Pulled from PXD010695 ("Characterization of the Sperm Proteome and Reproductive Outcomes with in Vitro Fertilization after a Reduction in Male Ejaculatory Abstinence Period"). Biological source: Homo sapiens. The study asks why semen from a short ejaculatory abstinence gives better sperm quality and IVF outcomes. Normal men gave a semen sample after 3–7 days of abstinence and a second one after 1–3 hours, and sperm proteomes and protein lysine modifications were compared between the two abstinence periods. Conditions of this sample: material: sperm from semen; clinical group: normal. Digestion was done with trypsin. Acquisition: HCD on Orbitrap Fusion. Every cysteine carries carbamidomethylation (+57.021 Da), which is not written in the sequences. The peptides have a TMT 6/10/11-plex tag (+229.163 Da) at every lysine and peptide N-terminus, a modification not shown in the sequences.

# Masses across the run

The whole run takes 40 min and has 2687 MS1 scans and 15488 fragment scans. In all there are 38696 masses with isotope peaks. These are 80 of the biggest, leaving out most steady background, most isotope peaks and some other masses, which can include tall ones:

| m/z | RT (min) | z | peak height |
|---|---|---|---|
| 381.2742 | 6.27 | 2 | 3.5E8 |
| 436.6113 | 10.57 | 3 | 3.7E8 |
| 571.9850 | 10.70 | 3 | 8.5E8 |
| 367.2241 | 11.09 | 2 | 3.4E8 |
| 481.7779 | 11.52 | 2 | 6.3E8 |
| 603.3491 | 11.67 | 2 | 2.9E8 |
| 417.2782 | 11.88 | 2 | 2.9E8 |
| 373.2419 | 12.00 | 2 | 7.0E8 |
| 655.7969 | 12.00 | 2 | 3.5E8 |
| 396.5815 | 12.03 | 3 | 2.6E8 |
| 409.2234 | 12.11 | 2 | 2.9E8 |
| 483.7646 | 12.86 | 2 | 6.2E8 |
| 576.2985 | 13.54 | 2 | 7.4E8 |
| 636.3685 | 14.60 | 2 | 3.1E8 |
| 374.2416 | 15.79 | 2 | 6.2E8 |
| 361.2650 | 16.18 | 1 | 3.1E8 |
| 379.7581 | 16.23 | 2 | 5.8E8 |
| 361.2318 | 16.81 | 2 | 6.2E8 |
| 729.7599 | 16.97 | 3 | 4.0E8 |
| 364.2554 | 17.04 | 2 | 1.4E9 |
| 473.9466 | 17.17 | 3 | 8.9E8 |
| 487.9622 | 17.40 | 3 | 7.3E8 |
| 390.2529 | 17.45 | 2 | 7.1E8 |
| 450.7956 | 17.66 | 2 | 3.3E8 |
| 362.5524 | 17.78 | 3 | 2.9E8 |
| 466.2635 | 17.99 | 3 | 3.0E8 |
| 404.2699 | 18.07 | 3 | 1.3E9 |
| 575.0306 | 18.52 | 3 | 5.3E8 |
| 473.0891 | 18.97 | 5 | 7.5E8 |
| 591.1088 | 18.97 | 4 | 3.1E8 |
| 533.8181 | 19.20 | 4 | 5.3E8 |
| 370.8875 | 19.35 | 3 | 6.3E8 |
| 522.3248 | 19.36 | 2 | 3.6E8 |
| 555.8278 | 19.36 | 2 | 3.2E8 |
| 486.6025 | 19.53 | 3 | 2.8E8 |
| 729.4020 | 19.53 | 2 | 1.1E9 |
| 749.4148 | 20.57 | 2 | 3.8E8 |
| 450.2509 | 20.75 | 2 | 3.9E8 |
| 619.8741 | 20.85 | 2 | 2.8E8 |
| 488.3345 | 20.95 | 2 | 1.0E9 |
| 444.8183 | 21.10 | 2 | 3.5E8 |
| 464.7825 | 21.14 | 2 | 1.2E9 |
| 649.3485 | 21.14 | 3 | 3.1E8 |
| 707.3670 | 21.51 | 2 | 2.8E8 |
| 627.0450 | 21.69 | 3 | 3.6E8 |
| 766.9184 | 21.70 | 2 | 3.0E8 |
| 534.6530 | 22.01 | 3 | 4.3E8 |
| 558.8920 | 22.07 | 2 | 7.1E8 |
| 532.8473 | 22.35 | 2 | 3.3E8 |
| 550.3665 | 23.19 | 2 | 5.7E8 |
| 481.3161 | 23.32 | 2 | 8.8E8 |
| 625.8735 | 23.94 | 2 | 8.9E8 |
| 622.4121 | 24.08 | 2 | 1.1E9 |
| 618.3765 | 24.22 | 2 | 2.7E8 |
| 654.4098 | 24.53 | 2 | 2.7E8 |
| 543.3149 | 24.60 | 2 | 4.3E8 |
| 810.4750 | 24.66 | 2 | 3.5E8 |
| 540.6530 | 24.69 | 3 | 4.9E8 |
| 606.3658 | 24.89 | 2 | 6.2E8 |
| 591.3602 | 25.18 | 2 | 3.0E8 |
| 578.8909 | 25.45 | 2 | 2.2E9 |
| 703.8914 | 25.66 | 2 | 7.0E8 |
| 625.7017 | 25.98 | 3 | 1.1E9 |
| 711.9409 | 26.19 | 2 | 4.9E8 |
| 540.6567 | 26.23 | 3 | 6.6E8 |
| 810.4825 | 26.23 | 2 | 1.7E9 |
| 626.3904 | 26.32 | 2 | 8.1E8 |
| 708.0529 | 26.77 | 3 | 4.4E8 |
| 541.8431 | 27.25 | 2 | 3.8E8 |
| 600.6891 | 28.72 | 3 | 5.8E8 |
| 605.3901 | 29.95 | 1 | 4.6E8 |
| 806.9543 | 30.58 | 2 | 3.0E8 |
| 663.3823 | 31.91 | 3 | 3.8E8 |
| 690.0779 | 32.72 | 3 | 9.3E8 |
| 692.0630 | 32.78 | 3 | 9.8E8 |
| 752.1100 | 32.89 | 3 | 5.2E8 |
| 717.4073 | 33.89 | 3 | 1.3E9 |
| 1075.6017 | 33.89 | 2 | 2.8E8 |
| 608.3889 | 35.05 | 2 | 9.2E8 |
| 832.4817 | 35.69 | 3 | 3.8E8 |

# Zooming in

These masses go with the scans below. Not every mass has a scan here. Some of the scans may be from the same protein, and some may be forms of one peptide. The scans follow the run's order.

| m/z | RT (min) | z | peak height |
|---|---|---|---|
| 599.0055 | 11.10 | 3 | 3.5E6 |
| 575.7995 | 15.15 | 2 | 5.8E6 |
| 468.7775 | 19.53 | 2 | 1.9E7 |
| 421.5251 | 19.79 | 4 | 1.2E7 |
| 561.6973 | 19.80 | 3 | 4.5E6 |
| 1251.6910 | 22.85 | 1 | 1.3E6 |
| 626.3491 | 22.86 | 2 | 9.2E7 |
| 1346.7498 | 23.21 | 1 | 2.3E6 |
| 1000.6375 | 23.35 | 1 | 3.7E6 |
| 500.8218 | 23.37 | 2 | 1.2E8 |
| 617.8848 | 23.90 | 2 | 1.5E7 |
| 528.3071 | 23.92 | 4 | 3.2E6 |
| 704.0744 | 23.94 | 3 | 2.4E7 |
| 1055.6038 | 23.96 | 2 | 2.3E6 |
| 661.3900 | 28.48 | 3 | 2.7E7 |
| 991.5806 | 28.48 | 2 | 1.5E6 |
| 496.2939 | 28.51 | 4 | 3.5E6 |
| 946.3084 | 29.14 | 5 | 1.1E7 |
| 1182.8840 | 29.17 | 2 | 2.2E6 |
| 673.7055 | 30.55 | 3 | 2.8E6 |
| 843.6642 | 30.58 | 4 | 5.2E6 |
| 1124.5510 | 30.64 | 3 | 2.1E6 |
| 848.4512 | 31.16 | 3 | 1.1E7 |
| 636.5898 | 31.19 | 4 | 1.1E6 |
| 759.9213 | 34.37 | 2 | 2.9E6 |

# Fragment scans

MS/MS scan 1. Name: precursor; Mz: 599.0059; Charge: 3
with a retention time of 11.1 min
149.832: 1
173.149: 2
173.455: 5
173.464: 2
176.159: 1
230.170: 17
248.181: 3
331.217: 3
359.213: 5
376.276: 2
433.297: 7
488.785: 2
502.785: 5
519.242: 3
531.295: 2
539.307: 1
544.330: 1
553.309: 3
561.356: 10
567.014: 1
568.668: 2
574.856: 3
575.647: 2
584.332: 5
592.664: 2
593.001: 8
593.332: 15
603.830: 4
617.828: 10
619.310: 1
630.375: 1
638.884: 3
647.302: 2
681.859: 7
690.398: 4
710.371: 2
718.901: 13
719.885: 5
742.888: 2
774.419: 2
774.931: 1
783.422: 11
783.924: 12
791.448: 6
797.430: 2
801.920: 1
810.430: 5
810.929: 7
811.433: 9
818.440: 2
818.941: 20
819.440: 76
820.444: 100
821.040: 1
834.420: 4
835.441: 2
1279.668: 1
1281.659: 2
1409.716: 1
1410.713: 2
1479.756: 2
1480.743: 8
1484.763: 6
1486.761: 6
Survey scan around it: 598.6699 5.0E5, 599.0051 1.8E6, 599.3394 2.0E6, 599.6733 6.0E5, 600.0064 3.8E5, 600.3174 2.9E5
Fragment ions: 376.28 -> y1 +K, 433.30 -> y2 +G, 561.36 -> y3 +Q, 690.40 -> y4 +E, 791.45 -> y5 +T, 574.86 -> y6++ +K, 638.88 -> y7++ +Q, 718.90 -> y8++ +C, 359.21 -> b1 +E, 519.24 -> b2 +C, 647.30 -> b3 +Q, 502.79 -> b4++ +K, 553.31 -> b5++ +T, 617.83 -> b6++ +E, 681.86 -> b7++ +Q, 710.37 -> b8++ +G, 544.33 -> y3-NH3, 774.42 -> y5-NH3, 630.38 -> y7-NH3++, 331.22 -> a1, 619.31 -> a3, 593.00 -> parent-H2O+++, 593.33 -> parent-NH3+++, 230.17 -> tag ion
Proposed peptide: ECQKTEQGK [very strong]
From: Probable inactive serine protease 37 (PRSS37, A4D1T9)

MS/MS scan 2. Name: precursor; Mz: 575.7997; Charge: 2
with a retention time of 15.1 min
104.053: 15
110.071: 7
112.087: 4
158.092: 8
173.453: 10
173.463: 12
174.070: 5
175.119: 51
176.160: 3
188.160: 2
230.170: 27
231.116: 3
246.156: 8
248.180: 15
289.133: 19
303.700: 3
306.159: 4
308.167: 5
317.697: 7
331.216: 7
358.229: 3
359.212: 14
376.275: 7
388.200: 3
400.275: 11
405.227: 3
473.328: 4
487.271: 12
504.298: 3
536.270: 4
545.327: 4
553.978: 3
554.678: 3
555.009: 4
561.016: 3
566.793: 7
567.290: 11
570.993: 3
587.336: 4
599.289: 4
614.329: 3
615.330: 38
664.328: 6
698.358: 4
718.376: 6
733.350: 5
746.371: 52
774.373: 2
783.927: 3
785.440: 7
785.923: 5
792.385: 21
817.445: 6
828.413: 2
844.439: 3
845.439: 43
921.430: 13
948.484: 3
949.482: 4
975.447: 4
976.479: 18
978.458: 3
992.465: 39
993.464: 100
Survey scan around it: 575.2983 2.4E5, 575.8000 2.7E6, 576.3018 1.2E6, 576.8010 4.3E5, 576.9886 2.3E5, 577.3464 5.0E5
Fragment ions: 175.12 -> y1 +R, 306.16 -> y2 +M, 405.23 -> y3 +V, 536.27 -> y4 +M, 664.33 -> y5 +Q, 792.39 -> y6 +Q, 359.21 -> b1 +E, 487.27 -> b2 +Q, 615.33 -> b3 +Q, 746.37 -> b4 +M, 845.44 -> b5 +V, 976.48 -> b6 +M, 158.09 -> y1-NH3, 289.13 -> y2-NH3, 388.20 -> y3-NH3, 828.41 -> b5-NH3, 331.22 -> a1, 587.34 -> a3, 718.38 -> a4, 817.45 -> a5, 948.48 -> a6, 566.79 -> parent-H2O++, 567.29 -> parent-NH3++, 231.12 -> internal MV, 104.05 -> Imm-M, 112.09 -> Imm-R-NH3, 230.17 -> tag ion
Proposed peptide: EQQMVMR [very strong]
From: Protein transport protein Sec61 subunit alpha isoform 2 (SEC61A2, Q9H9S3) (or a close relative)

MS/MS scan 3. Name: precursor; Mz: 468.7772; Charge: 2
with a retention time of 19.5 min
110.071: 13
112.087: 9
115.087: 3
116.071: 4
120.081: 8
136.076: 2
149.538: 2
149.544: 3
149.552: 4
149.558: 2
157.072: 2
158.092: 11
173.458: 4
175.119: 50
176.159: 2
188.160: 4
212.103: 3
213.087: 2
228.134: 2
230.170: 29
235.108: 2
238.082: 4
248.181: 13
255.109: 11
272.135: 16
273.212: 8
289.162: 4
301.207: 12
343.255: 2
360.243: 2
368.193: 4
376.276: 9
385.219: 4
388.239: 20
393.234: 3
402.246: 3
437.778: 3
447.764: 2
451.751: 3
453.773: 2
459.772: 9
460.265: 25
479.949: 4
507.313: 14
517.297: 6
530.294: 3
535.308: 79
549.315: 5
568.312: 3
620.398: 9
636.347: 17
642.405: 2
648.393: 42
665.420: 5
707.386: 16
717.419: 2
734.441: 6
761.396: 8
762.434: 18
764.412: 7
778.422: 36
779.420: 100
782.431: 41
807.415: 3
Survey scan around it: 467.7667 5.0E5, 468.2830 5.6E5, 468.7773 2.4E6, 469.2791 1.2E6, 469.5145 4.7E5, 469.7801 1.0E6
Fragment ions: 175.12 -> y1 +R, 289.16 -> y3 +GG, 402.25 -> y4 +L, 549.32 -> y5 +F, 636.35 -> y6 +S, 301.21 -> b1 +A, 388.24 -> b2 +S, 535.31 -> b3 +F, 648.39 -> b4 +L, 762.43 -> b6 +GG, 158.09 -> y1-NH3, 272.14 -> y3-NH3, 385.22 -> y4-NH3, 517.30 -> b3-H2O, 273.21 -> a1, 360.24 -> a2, 507.31 -> a3, 620.40 -> a4, 734.44 -> a6, 459.77 -> parent-H2O++, 460.27 -> parent-NH3++, 228.13 -> internal LGG, 235.11 -> internal SF, 112.09 -> Imm-R-NH3, 120.08 -> Imm-F, 230.17 -> tag ion
Proposed peptide: ASFLGGR [strong]
From: Protein ABHD15 (ABHD15, Q6UXT9)

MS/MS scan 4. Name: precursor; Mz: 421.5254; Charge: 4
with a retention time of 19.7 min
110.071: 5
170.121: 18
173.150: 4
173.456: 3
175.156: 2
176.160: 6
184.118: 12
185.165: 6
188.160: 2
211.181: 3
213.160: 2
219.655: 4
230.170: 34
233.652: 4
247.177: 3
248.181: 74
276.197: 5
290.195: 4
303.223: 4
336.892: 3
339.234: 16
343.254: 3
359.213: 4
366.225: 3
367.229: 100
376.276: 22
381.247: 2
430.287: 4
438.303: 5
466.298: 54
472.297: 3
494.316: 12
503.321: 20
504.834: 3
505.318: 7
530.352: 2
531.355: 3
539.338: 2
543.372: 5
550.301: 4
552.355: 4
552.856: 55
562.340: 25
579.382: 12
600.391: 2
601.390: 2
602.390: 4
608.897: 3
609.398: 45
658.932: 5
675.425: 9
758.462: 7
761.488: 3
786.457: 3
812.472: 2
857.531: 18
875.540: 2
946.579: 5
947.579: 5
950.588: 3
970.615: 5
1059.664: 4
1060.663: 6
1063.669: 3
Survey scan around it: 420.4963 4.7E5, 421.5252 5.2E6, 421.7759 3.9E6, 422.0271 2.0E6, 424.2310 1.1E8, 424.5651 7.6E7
Fragment ions: 376.28 -> y1 +K, 505.32 -> y2 +Q(+0.98), 552.86 -> y5++ +EIK, 602.39 -> y6++ +V, 658.93 -> y7++ +L, 367.23 -> b1 +H, 184.12 -> b1++, 579.38 -> b3 +LV, 290.20 -> b3++, 339.23 -> a1, 600.39 -> internal EIK, 110.07 -> Imm-H, 230.17 -> tag ion
Proposed peptide: HLVEIKQ(+0.98)K [very strong]
From: Tumor protein D53 (TPD52L1, Q16890)

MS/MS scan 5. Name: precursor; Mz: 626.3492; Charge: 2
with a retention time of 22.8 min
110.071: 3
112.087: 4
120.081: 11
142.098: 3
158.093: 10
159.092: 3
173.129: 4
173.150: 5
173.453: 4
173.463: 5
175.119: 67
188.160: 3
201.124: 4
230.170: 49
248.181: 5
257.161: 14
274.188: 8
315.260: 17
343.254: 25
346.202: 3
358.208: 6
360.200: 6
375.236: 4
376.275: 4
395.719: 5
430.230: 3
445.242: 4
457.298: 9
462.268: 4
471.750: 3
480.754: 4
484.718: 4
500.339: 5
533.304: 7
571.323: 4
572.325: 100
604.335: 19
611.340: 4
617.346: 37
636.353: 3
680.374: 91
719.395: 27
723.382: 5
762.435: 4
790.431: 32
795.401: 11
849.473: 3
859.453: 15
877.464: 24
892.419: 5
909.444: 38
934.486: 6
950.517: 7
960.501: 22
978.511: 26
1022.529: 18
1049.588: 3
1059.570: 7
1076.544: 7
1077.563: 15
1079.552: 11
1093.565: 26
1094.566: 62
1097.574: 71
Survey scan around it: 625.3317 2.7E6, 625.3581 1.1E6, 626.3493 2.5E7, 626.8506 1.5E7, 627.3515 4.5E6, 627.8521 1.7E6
Fragment ions: 175.12 -> y1 +R, 274.19 -> y2 +V, 375.24 -> y3 +T, 462.27 -> y4 +S, 533.30 -> y5 +A, 680.37 -> y6 +F, 795.40 -> y7 +D, 909.44 -> y8 +N, 343.25 -> b1 +L, 457.30 -> b2 +N, 572.33 -> b3 +D, 719.40 -> b4 +F, 790.43 -> b5 +A, 877.46 -> b6 +S, 978.51 -> b7 +T, 158.09 -> y1-NH3, 257.16 -> y2-NH3, 358.21 -> y3-NH3, 445.24 -> y4-NH3, 892.42 -> y8-NH3, 859.45 -> b6-H2O, 960.50 -> b7-H2O, 1059.57 -> b8-H2O, 315.26 -> a1, 762.44 -> a5, 849.47 -> a6, 950.52 -> a7, 617.35 -> parent-H2O++, 173.13 -> internal TV-CO, 201.12 -> internal TV, 112.09 -> Imm-R-NH3, 120.08 -> Imm-F, 230.17 -> tag ion
Proposed peptide: LNDFASTVR [very strong]
From: Cytochrome c oxidase subunit 5A, mitochondrial (COX5A, P20674)

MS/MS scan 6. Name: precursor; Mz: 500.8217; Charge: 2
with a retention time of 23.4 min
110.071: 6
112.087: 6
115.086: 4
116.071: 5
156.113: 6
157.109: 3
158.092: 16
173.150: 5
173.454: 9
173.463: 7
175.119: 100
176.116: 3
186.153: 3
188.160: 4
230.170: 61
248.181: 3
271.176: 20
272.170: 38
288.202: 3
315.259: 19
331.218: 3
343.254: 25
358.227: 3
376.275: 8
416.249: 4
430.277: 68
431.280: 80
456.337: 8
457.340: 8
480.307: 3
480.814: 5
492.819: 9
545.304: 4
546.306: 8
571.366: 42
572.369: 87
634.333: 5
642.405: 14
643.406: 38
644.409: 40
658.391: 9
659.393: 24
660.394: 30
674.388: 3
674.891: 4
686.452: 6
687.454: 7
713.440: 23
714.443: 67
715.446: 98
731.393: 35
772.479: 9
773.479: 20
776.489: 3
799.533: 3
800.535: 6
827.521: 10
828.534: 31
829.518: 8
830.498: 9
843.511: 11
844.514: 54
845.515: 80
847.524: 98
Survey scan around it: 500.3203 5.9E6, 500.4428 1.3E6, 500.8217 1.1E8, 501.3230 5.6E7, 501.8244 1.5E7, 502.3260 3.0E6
Fragment ions: 175.12 -> y1 +R, 288.20 -> y2 +L, 430.28 -> y4 +AA, 545.30 -> y5 +D, 658.39 -> y6 +I, 343.25 -> b1 +I, 456.34 -> b2 +I, 571.37 -> b3 +D, 642.41 -> b4 +A, 713.44 -> b5 +A, 157.11 -> y1-H2O, 158.09 -> y1-NH3, 271.18 -> y2-NH3, 315.26 -> a1, 112.09 -> Imm-R-NH3, 230.17 -> tag ion
Proposed peptide: IIDAALR [very strong]
From: Cytochrome c oxidase subunit 5A, mitochondrial (COX5A, P20674)

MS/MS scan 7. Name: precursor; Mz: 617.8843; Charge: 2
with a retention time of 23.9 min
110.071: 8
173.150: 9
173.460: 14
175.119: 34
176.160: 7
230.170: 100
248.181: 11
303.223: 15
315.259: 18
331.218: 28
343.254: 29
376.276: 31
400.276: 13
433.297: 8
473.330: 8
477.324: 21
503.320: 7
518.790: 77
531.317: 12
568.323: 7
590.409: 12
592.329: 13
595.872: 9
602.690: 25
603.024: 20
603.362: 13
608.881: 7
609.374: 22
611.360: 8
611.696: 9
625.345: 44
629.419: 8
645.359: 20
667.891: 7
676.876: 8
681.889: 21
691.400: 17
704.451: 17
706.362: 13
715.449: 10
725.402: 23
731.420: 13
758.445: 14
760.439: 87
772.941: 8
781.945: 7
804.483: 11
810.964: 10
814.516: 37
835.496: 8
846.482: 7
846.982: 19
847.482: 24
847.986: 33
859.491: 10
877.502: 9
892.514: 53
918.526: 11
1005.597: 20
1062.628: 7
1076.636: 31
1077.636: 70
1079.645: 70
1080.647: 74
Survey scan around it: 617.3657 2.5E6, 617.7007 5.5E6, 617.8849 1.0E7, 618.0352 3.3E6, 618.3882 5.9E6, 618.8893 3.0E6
Fragment ions: 376.28 -> y1 +K, 477.32 -> y2 +T, 590.41 -> y3 +L, 704.45 -> y4 +N, 835.50 -> y5 +M, 892.51 -> y6 +G, 343.25 -> b1 +L, 400.28 -> b2 +G, 531.32 -> b3 +M, 645.36 -> b4 +N, 758.45 -> b5 +L, 859.49 -> b6 +T, 315.26 -> a1, 503.32 -> a3, 608.88 -> parent-H2O++, 609.37 -> parent-NH3++, 230.17 -> tag ion
Proposed peptide: LGMNLTK [very strong]
From: EF-hand calcium-binding domain-containing protein 3 (EFCAB3, Q8N7B9)

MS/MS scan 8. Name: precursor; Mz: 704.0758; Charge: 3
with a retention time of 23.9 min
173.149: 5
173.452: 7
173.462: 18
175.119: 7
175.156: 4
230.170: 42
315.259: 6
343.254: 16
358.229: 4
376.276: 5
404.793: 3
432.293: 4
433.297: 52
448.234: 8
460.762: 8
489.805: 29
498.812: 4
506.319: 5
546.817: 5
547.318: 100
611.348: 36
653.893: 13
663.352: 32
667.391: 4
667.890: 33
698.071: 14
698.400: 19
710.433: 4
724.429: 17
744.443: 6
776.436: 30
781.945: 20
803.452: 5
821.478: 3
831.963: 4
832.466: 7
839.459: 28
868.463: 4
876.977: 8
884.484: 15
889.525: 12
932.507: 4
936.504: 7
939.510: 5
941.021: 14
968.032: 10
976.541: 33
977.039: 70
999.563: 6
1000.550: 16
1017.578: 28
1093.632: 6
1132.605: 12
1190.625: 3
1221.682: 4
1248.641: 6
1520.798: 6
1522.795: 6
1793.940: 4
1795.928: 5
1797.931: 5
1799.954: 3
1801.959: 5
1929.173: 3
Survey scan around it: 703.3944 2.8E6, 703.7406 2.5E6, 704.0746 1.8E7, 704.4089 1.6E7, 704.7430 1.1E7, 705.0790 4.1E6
Fragment ions: 376.28 -> y1 +K, 433.30 -> y2 +G, 663.35 -> y4 +DD, 776.44 -> y5 +L, 889.53 -> y6 +L, 1017.58 -> y7 +Q, 1132.61 -> y8 +D, 884.48 -> y11++ +YKD, 343.25 -> b1 +L, 506.32 -> b2 +Y, 432.29 -> b3++ +K, 489.81 -> b4++ +D, 1093.63 -> b5 +D, 547.32 -> b5++, 1221.68 -> b6 +Q, 611.35 -> b6++, 667.89 -> b7++ +L, 724.43 -> b8++ +L, 781.95 -> b9++ +D, 839.46 -> b10++ +D, 999.56 -> y7-H2O, 1000.55 -> y7-NH3, 315.26 -> a1, 698.07 -> parent-H2O+++, 698.40 -> parent-NH3+++, 230.17 -> tag ion
Proposed peptide: LYKDDQLLDDGK [very strong]
From: Elongin-B (ELOB, Q15370)

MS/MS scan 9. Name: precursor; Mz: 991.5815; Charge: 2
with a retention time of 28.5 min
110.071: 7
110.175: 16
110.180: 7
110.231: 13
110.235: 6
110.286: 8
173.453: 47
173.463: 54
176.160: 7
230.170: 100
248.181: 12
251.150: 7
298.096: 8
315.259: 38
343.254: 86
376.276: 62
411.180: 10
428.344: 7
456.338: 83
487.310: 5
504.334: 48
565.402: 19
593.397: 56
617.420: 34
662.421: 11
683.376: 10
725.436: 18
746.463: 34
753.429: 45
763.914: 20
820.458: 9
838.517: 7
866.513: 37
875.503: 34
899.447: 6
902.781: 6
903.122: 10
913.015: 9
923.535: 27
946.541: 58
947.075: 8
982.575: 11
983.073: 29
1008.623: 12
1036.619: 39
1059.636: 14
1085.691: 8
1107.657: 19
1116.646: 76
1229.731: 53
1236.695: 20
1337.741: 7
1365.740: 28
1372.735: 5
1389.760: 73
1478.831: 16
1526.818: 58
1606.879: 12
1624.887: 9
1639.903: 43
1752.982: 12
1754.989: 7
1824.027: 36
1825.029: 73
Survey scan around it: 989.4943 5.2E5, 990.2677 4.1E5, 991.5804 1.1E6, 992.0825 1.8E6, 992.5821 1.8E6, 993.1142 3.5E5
Fragment ions: 376.28 -> y1 +K, 504.33 -> y2 +Q, 617.42 -> y3 +I, 746.46 -> y4 +E, 875.50 -> y5 +E, 946.54 -> y6 +A, 1116.65 -> y8 +GL, 1229.73 -> y9 +L, 1389.76 -> y10 +C, 1526.82 -> y11 +H, 763.91 -> y11++, 1639.90 -> y12 +L, 820.46 -> y12++, 343.25 -> b1 +I, 456.34 -> b2 +L, 593.40 -> b3 +H, 753.43 -> b4 +C, 866.51 -> b5 +L, 923.54 -> b6 +G, 1036.62 -> b7 +L, 1107.66 -> b8 +A, 1236.70 -> b9 +E, 1365.74 -> b10 +E, 683.38 -> b10++, 1478.83 -> b11 +I, 1606.88 -> b12 +Q, 487.31 -> y2-NH3, 1372.74 -> y10-NH3, 315.26 -> a1, 428.34 -> a2, 565.40 -> a3, 725.44 -> a4, 838.52 -> a5, 1008.62 -> a7, 1337.74 -> a10, 982.58 -> parent-H2O++, 983.07 -> parent-NH3++, 251.15 -> internal LH, 298.10 -> internal HC, 411.18 -> internal LHC, 110.07 -> Imm-H, 230.17 -> tag ion
Proposed peptide: ILHCLGLAEEIQK [very strong]
From: Biliverdin reductase A (BLVRA, P53004)

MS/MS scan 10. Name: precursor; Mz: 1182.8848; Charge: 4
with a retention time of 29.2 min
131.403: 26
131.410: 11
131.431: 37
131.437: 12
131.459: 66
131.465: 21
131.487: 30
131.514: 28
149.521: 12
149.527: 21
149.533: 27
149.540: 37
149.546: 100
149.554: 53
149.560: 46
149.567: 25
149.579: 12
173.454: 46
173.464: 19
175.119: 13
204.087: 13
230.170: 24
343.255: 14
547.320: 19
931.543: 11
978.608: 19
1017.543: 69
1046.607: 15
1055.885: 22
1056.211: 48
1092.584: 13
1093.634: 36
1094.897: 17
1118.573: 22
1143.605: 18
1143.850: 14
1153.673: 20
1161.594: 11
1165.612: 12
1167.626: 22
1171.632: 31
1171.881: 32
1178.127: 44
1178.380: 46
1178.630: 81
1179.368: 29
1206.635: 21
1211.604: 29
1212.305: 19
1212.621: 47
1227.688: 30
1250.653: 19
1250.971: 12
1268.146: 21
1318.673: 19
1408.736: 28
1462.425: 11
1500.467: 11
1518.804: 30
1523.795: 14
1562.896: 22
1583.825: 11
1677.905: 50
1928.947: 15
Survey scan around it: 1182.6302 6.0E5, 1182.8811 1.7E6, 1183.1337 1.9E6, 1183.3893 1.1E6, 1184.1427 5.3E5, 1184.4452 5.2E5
Fragment ions: 175.12 -> y1 +R, 931.54 -> y9, 1227.69 -> y12 +PQA, 1118.57 -> y21++, 1211.60 -> y23++ +GE, 1268.15 -> y24++ +L, 1318.67 -> y25++ +T, 1017.54 -> y27+++ +GK, 1055.89 -> y28+++ +D, 1212.31 -> y32+++, 1250.65 -> y33+++ +D, 1462.43 -> y36+++ +YKD, 343.26 -> b1 +L, 978.61 -> b4 +YKD, 1093.63 -> b5 +D, 547.32 -> b5++, 1562.90 -> b9, 1677.91 -> b10 +D, 1046.61 -> b12++ +GK, 1153.67 -> b14++ +TL, 1167.63 -> b25+++, 1178.13 -> parent-H2O++++, 1178.38 -> parent-NH3++++, 230.17 -> tag ion, 1056.21 -> y28+++ isotope, 1178.63 -> parent-NH3++++ isotope
Proposed peptide: LYKDDQLLDDGKTLGECGFTSQTARPQAPATVGLAFR via the M+1 peak [strong]
From: Elongin-B (ELOB, Q15370)

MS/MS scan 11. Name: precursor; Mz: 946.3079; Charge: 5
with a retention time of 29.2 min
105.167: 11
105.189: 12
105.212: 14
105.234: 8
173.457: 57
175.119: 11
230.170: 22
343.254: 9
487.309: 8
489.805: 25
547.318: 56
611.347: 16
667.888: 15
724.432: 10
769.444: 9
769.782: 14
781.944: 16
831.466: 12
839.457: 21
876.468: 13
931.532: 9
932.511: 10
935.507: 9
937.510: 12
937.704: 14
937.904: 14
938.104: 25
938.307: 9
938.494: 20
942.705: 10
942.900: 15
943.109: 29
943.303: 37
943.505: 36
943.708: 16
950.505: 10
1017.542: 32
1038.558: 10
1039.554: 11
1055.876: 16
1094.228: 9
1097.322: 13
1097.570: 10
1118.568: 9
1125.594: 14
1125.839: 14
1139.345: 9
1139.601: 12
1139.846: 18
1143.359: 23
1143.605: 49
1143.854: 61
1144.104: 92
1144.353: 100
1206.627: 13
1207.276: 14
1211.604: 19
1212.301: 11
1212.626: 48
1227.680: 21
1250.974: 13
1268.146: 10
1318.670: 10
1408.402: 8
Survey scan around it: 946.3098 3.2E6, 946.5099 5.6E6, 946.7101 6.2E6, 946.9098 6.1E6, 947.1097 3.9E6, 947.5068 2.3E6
Compared with scan 8, the neutral mass is about 2617.30 Da heavier. Shared peaks include that scan's b1, b4++, b5++, b6++, b7++, b8++, b9++ and b10++.
Fragment ions: 175.12 -> y1 +R, 931.53 -> y9, 1227.68 -> y12 +PQA, 1038.56 -> y20++, 1118.57 -> y21++ +C, 1211.60 -> y23++ +GE, 1268.15 -> y24++ +L, 1318.67 -> y25++ +T, 1017.54 -> y27+++ +GK, 1055.88 -> y28+++ +D, 1094.23 -> y29+++ +D, 1212.30 -> y32+++ +QLL, 343.25 -> b1 +L, 489.81 -> b4++ +YKD, 547.32 -> b5++ +D, 611.35 -> b6++ +Q, 667.89 -> b7++ +L, 724.43 -> b8++ +L, 781.94 -> b9++ +D, 839.46 -> b10++ +D, 769.44 -> b14+++, 831.47 -> b16+++ +GE, 942.71 -> parent-H2O^5, 942.90 -> parent-NH3^5, 230.17 -> tag ion, 769.78 -> b14+++ isotope, 943.11 -> parent-NH3^5 isotope, 943.30 -> parent-NH3^5 2nd isotope, 943.51 -> parent-NH3^5 3rd isotope
Proposed peptide: LYKDDQLLDDGKTLGECGFTSQTARPQAPATVGLAFR [strong]
From: Elongin-B (ELOB, Q15370)

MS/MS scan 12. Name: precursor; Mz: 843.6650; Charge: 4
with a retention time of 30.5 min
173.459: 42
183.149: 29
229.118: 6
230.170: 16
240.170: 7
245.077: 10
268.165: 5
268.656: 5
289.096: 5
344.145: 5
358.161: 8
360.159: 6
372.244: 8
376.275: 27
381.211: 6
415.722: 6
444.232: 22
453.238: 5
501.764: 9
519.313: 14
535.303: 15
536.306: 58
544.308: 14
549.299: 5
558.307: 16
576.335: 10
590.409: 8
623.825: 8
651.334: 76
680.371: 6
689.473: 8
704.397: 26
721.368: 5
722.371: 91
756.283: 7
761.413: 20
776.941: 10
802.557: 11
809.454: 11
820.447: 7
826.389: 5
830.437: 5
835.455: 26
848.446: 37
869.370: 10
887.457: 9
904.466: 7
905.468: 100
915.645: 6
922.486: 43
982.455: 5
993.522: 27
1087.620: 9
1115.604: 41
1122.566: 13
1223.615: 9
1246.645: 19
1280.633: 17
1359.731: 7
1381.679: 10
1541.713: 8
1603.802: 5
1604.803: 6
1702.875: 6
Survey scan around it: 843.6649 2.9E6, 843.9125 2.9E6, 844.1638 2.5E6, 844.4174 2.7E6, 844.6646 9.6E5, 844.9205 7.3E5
Fragment ions: 376.28 -> y1 +K, 536.31 -> y2 +C, 268.66 -> y2++, 651.33 -> y3 +D, 722.37 -> y4 +A, 835.46 -> y5 +L, 922.49 -> y6 +S, 993.52 -> y7 +A, 1122.57 -> y8 +E, 1223.62 -> y9 +T, 1280.63 -> y10 +G, 1381.68 -> y11 +T, 1541.71 -> y12 +C, 372.24 -> b2 +AA, 519.31 -> b3 +F, 576.34 -> b4 +G, 704.40 -> b5 +Q, 761.41 -> b6 +G, 848.45 -> b7 +S, 905.47 -> b8 +G, 1115.60 -> b10 +PI, 1246.65 -> b11 +M, 1359.73 -> b12 +L, 1603.80 -> b14 +DE, 1702.88 -> b15 +V, 453.24 -> y6-NH3++, 826.39 -> y13-H2O++, 830.44 -> b7-H2O, 887.46 -> b8-H2O, 820.45 -> a7, 229.12 -> internal LD, 245.08 -> internal DE, 268.17 -> internal GPI, 289.10 -> internal QC, 344.15 -> internal DEV, 358.16 -> internal LDE, 360.16 -> internal MLD, 230.17 -> tag ion, 1604.80 -> b14 isotope
Proposed peptide: AAFGQGSGPIMLDEVQCTGTEASLADCK [very strong]
From: Galectin-3-binding protein (LGALS3BP, Q08380)

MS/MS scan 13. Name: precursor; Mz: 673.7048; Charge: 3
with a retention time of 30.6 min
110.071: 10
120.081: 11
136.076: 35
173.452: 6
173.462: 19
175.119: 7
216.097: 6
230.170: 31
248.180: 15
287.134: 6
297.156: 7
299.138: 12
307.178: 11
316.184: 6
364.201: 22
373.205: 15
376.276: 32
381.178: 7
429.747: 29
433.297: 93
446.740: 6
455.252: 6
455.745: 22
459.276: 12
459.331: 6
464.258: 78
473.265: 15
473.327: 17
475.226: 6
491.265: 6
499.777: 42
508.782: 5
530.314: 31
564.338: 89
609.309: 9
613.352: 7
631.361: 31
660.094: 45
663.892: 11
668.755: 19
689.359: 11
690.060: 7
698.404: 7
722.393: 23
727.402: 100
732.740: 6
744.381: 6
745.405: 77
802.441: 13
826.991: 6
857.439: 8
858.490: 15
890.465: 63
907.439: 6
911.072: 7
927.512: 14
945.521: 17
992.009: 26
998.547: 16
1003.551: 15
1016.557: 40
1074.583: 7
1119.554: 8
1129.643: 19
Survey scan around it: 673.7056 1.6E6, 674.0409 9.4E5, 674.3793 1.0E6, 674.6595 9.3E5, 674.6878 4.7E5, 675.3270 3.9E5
Fragment ions: 376.28 -> y1 +K, 433.30 -> y2 +G, 564.34 -> y3 +M, 727.40 -> y4 +Y, 364.20 -> y4++, 890.47 -> y5 +Y, 1003.55 -> y6 +L, 1074.58 -> y7 +A, 459.28 -> b3 +SAA, 530.31 -> b4 +A, 631.36 -> b5 +T, 745.41 -> b6 +N, 858.49 -> b7 +L, 945.52 -> b8 +S, 1016.56 -> b9 +A, 1129.64 -> b10 +L, 613.35 -> b5-H2O, 927.51 -> b8-H2O, 998.55 -> b9-H2O, 216.10 -> internal TN, 287.13 -> internal ATN, 136.08 -> Imm-Y, 230.17 -> tag ion
Proposed peptide: SAAATNLSALYYMGK [very strong]
From: Intraflagellar transport protein 88 homolog (IFT88, Q13099)

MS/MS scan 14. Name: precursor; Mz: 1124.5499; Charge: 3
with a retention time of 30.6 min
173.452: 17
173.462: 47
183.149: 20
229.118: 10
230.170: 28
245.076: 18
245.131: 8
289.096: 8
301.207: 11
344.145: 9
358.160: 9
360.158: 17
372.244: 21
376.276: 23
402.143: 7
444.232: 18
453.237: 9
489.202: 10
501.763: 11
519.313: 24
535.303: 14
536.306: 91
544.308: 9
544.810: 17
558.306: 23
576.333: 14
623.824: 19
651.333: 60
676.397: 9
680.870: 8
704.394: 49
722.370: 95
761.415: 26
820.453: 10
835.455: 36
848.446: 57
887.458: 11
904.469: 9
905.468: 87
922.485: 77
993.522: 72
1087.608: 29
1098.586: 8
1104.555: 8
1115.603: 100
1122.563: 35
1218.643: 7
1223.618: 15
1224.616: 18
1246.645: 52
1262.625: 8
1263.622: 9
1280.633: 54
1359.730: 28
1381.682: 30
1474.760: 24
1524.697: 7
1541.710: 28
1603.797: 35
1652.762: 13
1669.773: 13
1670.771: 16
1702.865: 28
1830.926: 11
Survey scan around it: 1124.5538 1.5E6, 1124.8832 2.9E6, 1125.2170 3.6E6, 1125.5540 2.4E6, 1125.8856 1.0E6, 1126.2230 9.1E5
Same neutral mass as scan 12, in a different charge state and at about the same time. Shared peaks include scan 12's y5, y6, y7, y8, y9, y10, y11 and y12.
Fragment ions: 376.28 -> y1 +K, 536.31 -> y2 +C, 651.33 -> y3 +D, 722.37 -> y4 +A, 835.46 -> y5 +L, 922.49 -> y6 +S, 993.52 -> y7 +A, 1122.56 -> y8 +E, 1223.62 -> y9 +T, 1280.63 -> y10 +G, 1381.68 -> y11 +T, 1541.71 -> y12 +C, 1669.77 -> y13 +Q, 301.21 -> b1 +A, 372.24 -> b2 +A, 519.31 -> b3 +F, 576.33 -> b4 +G, 704.39 -> b5 +Q, 761.42 -> b6 +G, 848.45 -> b7 +S, 905.47 -> b8 +G, 1115.60 -> b10 +PI, 1246.65 -> b11 +M, 1359.73 -> b12 +L, 1474.76 -> b13 +D, 1603.80 -> b14 +E, 1702.87 -> b15 +V, 1830.93 -> b16 +Q, 904.47 -> y6-H2O, 453.24 -> y6-NH3++, 1104.56 -> y8-H2O, 1524.70 -> y12-NH3, 887.46 -> b8-H2O, 1098.59 -> b10-NH3, 676.40 -> a5, 820.45 -> a7, 1087.61 -> a10, 1218.64 -> a11, 229.12 -> internal LD, 245.08 -> internal DE, 245.13 -> internal IM, 289.10 -> internal QC, 344.15 -> internal DEV, 358.16 -> internal LDE, 360.16 -> internal MLD, 489.20 -> internal MLDE, 230.17 -> tag ion, 1224.62 -> y9 isotope, 1670.77 -> y13 isotope
Proposed peptide: AAFGQGSGPIMLDEVQCTGTEASLADCK [very strong]
From: Galectin-3-binding protein (LGALS3BP, Q08380)

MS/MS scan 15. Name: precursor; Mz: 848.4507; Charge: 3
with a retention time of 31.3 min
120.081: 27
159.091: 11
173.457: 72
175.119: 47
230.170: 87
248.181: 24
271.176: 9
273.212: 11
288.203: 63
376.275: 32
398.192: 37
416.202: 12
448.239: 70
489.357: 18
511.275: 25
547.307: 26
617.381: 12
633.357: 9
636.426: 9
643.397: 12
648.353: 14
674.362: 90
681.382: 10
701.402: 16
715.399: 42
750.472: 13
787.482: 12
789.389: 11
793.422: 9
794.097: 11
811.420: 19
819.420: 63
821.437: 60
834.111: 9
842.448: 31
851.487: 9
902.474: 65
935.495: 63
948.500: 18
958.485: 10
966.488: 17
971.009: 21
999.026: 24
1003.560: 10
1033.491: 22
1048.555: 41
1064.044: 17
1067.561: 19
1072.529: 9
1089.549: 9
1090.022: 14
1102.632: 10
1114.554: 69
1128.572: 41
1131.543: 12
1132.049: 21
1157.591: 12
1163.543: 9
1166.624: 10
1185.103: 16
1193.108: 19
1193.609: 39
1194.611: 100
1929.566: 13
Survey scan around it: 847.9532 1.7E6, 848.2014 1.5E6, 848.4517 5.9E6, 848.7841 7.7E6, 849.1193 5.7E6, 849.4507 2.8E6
Fragment ions: 175.12 -> y1 +R, 288.20 -> y2 +L, 674.36 -> y5 +AWE, 789.39 -> y6 +D, 902.47 -> y7 +I, 1114.55 -> y9 +PD, 793.42 -> y11++ +NK, 948.50 -> y13++ +YF, 999.03 -> y14++ +T, 1048.56 -> y15++ +V, 448.24 -> b1 +W(+31.99), 547.31 -> b2 +V, 648.35 -> b3 +T, 811.42 -> b4 +Y, 958.49 -> b5 +F, 1072.53 -> b6 +N, 715.40 -> b7++ +K, 821.44 -> b9++ +PD, 935.50 -> b11++ +ID, 971.01 -> b12++ +A, 1064.04 -> b13++ +W, 1128.57 -> b14++ +E, 1185.10 -> b15++ +L, 271.18 -> y2-NH3, 842.45 -> parent-H2O+++, 120.08 -> Imm-F, 159.09 -> Imm-W, 230.17 -> tag ion
Proposed peptide: W(+31.99)VTYFNKPDIDAWELR [strong]
From: Cytochrome c oxidase subunit 5A, mitochondrial (COX5A, P20674)

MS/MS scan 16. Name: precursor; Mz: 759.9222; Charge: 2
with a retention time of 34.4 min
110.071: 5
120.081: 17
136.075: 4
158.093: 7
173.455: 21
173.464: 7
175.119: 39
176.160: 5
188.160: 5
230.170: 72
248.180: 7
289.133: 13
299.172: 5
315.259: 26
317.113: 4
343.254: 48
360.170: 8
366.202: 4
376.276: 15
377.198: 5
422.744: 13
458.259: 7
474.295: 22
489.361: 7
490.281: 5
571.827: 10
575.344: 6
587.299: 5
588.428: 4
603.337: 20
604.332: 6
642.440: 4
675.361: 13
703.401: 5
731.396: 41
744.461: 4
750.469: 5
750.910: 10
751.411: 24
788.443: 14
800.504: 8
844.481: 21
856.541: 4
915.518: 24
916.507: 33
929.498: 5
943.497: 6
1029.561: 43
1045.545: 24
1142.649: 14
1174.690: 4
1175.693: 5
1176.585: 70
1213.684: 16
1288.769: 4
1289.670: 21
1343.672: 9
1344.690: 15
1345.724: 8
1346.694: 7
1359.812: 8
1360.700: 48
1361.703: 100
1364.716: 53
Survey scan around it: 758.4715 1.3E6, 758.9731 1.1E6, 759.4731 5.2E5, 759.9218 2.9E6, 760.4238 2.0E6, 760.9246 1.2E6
Fragment ions: 175.12 -> y1 +R, 377.20 -> y3 +AM, 490.28 -> y4 +L, 675.36 -> y6 +AN, 788.44 -> y7 +L, 916.51 -> y8 +Q, 1045.55 -> y9 +E, 1176.59 -> y10 +M, 343.25 -> b1 +L, 474.30 -> b2 +M, 603.34 -> b3 +E, 731.40 -> b4 +Q, 844.48 -> b5 +L, 915.52 -> b6 +A, 1029.56 -> b7 +N, 1142.65 -> b8 +L, 1213.68 -> b9 +A, 158.09 -> y1-NH3, 289.13 -> y2-NH3, 360.17 -> y3-NH3, 587.30 -> y5-NH3, 315.26 -> a1, 575.34 -> a3, 703.40 -> a4, 750.91 -> parent-H2O++, 751.41 -> parent-NH3++, 299.17 -> internal LAN, 230.17 -> tag ion
Proposed peptide: LMEQLANLAMR [strong]
From: TBC1 domain family member 9B (TBC1D9B, Q66K14) (or a close relative)

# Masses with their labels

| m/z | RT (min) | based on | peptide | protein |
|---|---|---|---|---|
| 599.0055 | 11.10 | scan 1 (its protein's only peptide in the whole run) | ECQKTEQGK | PRSS37 (rests on one peptide) |
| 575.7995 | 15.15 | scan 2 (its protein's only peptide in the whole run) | EQQMVMR | SEC61A2 (or a close relative) (rests on one peptide) |
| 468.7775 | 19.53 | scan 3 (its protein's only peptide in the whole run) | ASFLGGR | ABHD15 (rests on one peptide) |
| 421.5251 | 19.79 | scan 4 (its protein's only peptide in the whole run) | HLVEIKQ(+0.98)K | TPD52L1 (rests on one peptide) |
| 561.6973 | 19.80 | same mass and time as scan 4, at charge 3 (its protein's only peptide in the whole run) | HLVEIKQ(+0.98)K | TPD52L1 (rests on one peptide) |
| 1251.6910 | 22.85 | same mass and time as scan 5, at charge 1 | LNDFASTVR | COX5A |
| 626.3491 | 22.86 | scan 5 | LNDFASTVR | COX5A |
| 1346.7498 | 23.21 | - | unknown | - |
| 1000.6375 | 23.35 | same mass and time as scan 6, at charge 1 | IIDAALR | COX5A |
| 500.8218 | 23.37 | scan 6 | IIDAALR | COX5A |
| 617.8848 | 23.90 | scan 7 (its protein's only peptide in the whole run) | LGMNLTK | EFCAB3 (rests on one peptide) |
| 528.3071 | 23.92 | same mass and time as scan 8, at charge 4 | LYKDDQLLDDGK | ELOB |
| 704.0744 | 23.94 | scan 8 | LYKDDQLLDDGK | ELOB |
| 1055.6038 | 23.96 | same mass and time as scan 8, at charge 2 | LYKDDQLLDDGK | ELOB |
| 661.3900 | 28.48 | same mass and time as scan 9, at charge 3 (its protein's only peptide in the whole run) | ILHCLGLAEEIQK | BLVRA (rests on one peptide) |
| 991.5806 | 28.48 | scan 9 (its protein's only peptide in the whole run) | ILHCLGLAEEIQK | BLVRA (rests on one peptide) |
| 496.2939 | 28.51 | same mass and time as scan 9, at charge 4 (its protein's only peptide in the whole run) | ILHCLGLAEEIQK | BLVRA (rests on one peptide) |
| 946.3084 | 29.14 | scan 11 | LYKDDQLLDDGKTLGECGFTSQTARPQAPATVGLAFR | ELOB |
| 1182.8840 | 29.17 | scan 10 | LYKDDQLLDDGKTLGECGFTSQTARPQAPATVGLAFR via the M+1 peak | ELOB |
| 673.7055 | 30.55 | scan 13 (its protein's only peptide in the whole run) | SAAATNLSALYYMGK | IFT88 (rests on one peptide) |
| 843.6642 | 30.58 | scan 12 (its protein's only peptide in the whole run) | AAFGQGSGPIMLDEVQCTGTEASLADCK | LGALS3BP (rests on one peptide) |
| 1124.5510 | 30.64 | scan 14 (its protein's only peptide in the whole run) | AAFGQGSGPIMLDEVQCTGTEASLADCK | LGALS3BP (rests on one peptide) |
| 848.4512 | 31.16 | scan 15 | W(+31.99)VTYFNKPDIDAWELR | COX5A |
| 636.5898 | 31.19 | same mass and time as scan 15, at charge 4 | W(+31.99)VTYFNKPDIDAWELR | COX5A |
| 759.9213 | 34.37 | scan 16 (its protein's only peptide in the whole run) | LMEQLANLAMR | TBC1D9B (or a close relative) (rests on one peptide) |

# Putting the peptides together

- Scans 5, 6 and 15: 3 peptides of Cytochrome c oxidase subunit 5A, mitochondrial (COX5A, P20674). These scans cover residues 56-71, 88-94 and 99-107 of its 150 residues.
- Scans 8, 10 and 11: 2 peptides of Elongin-B (ELOB, Q15370). These scans cover residues 44-80 of its 118 residues.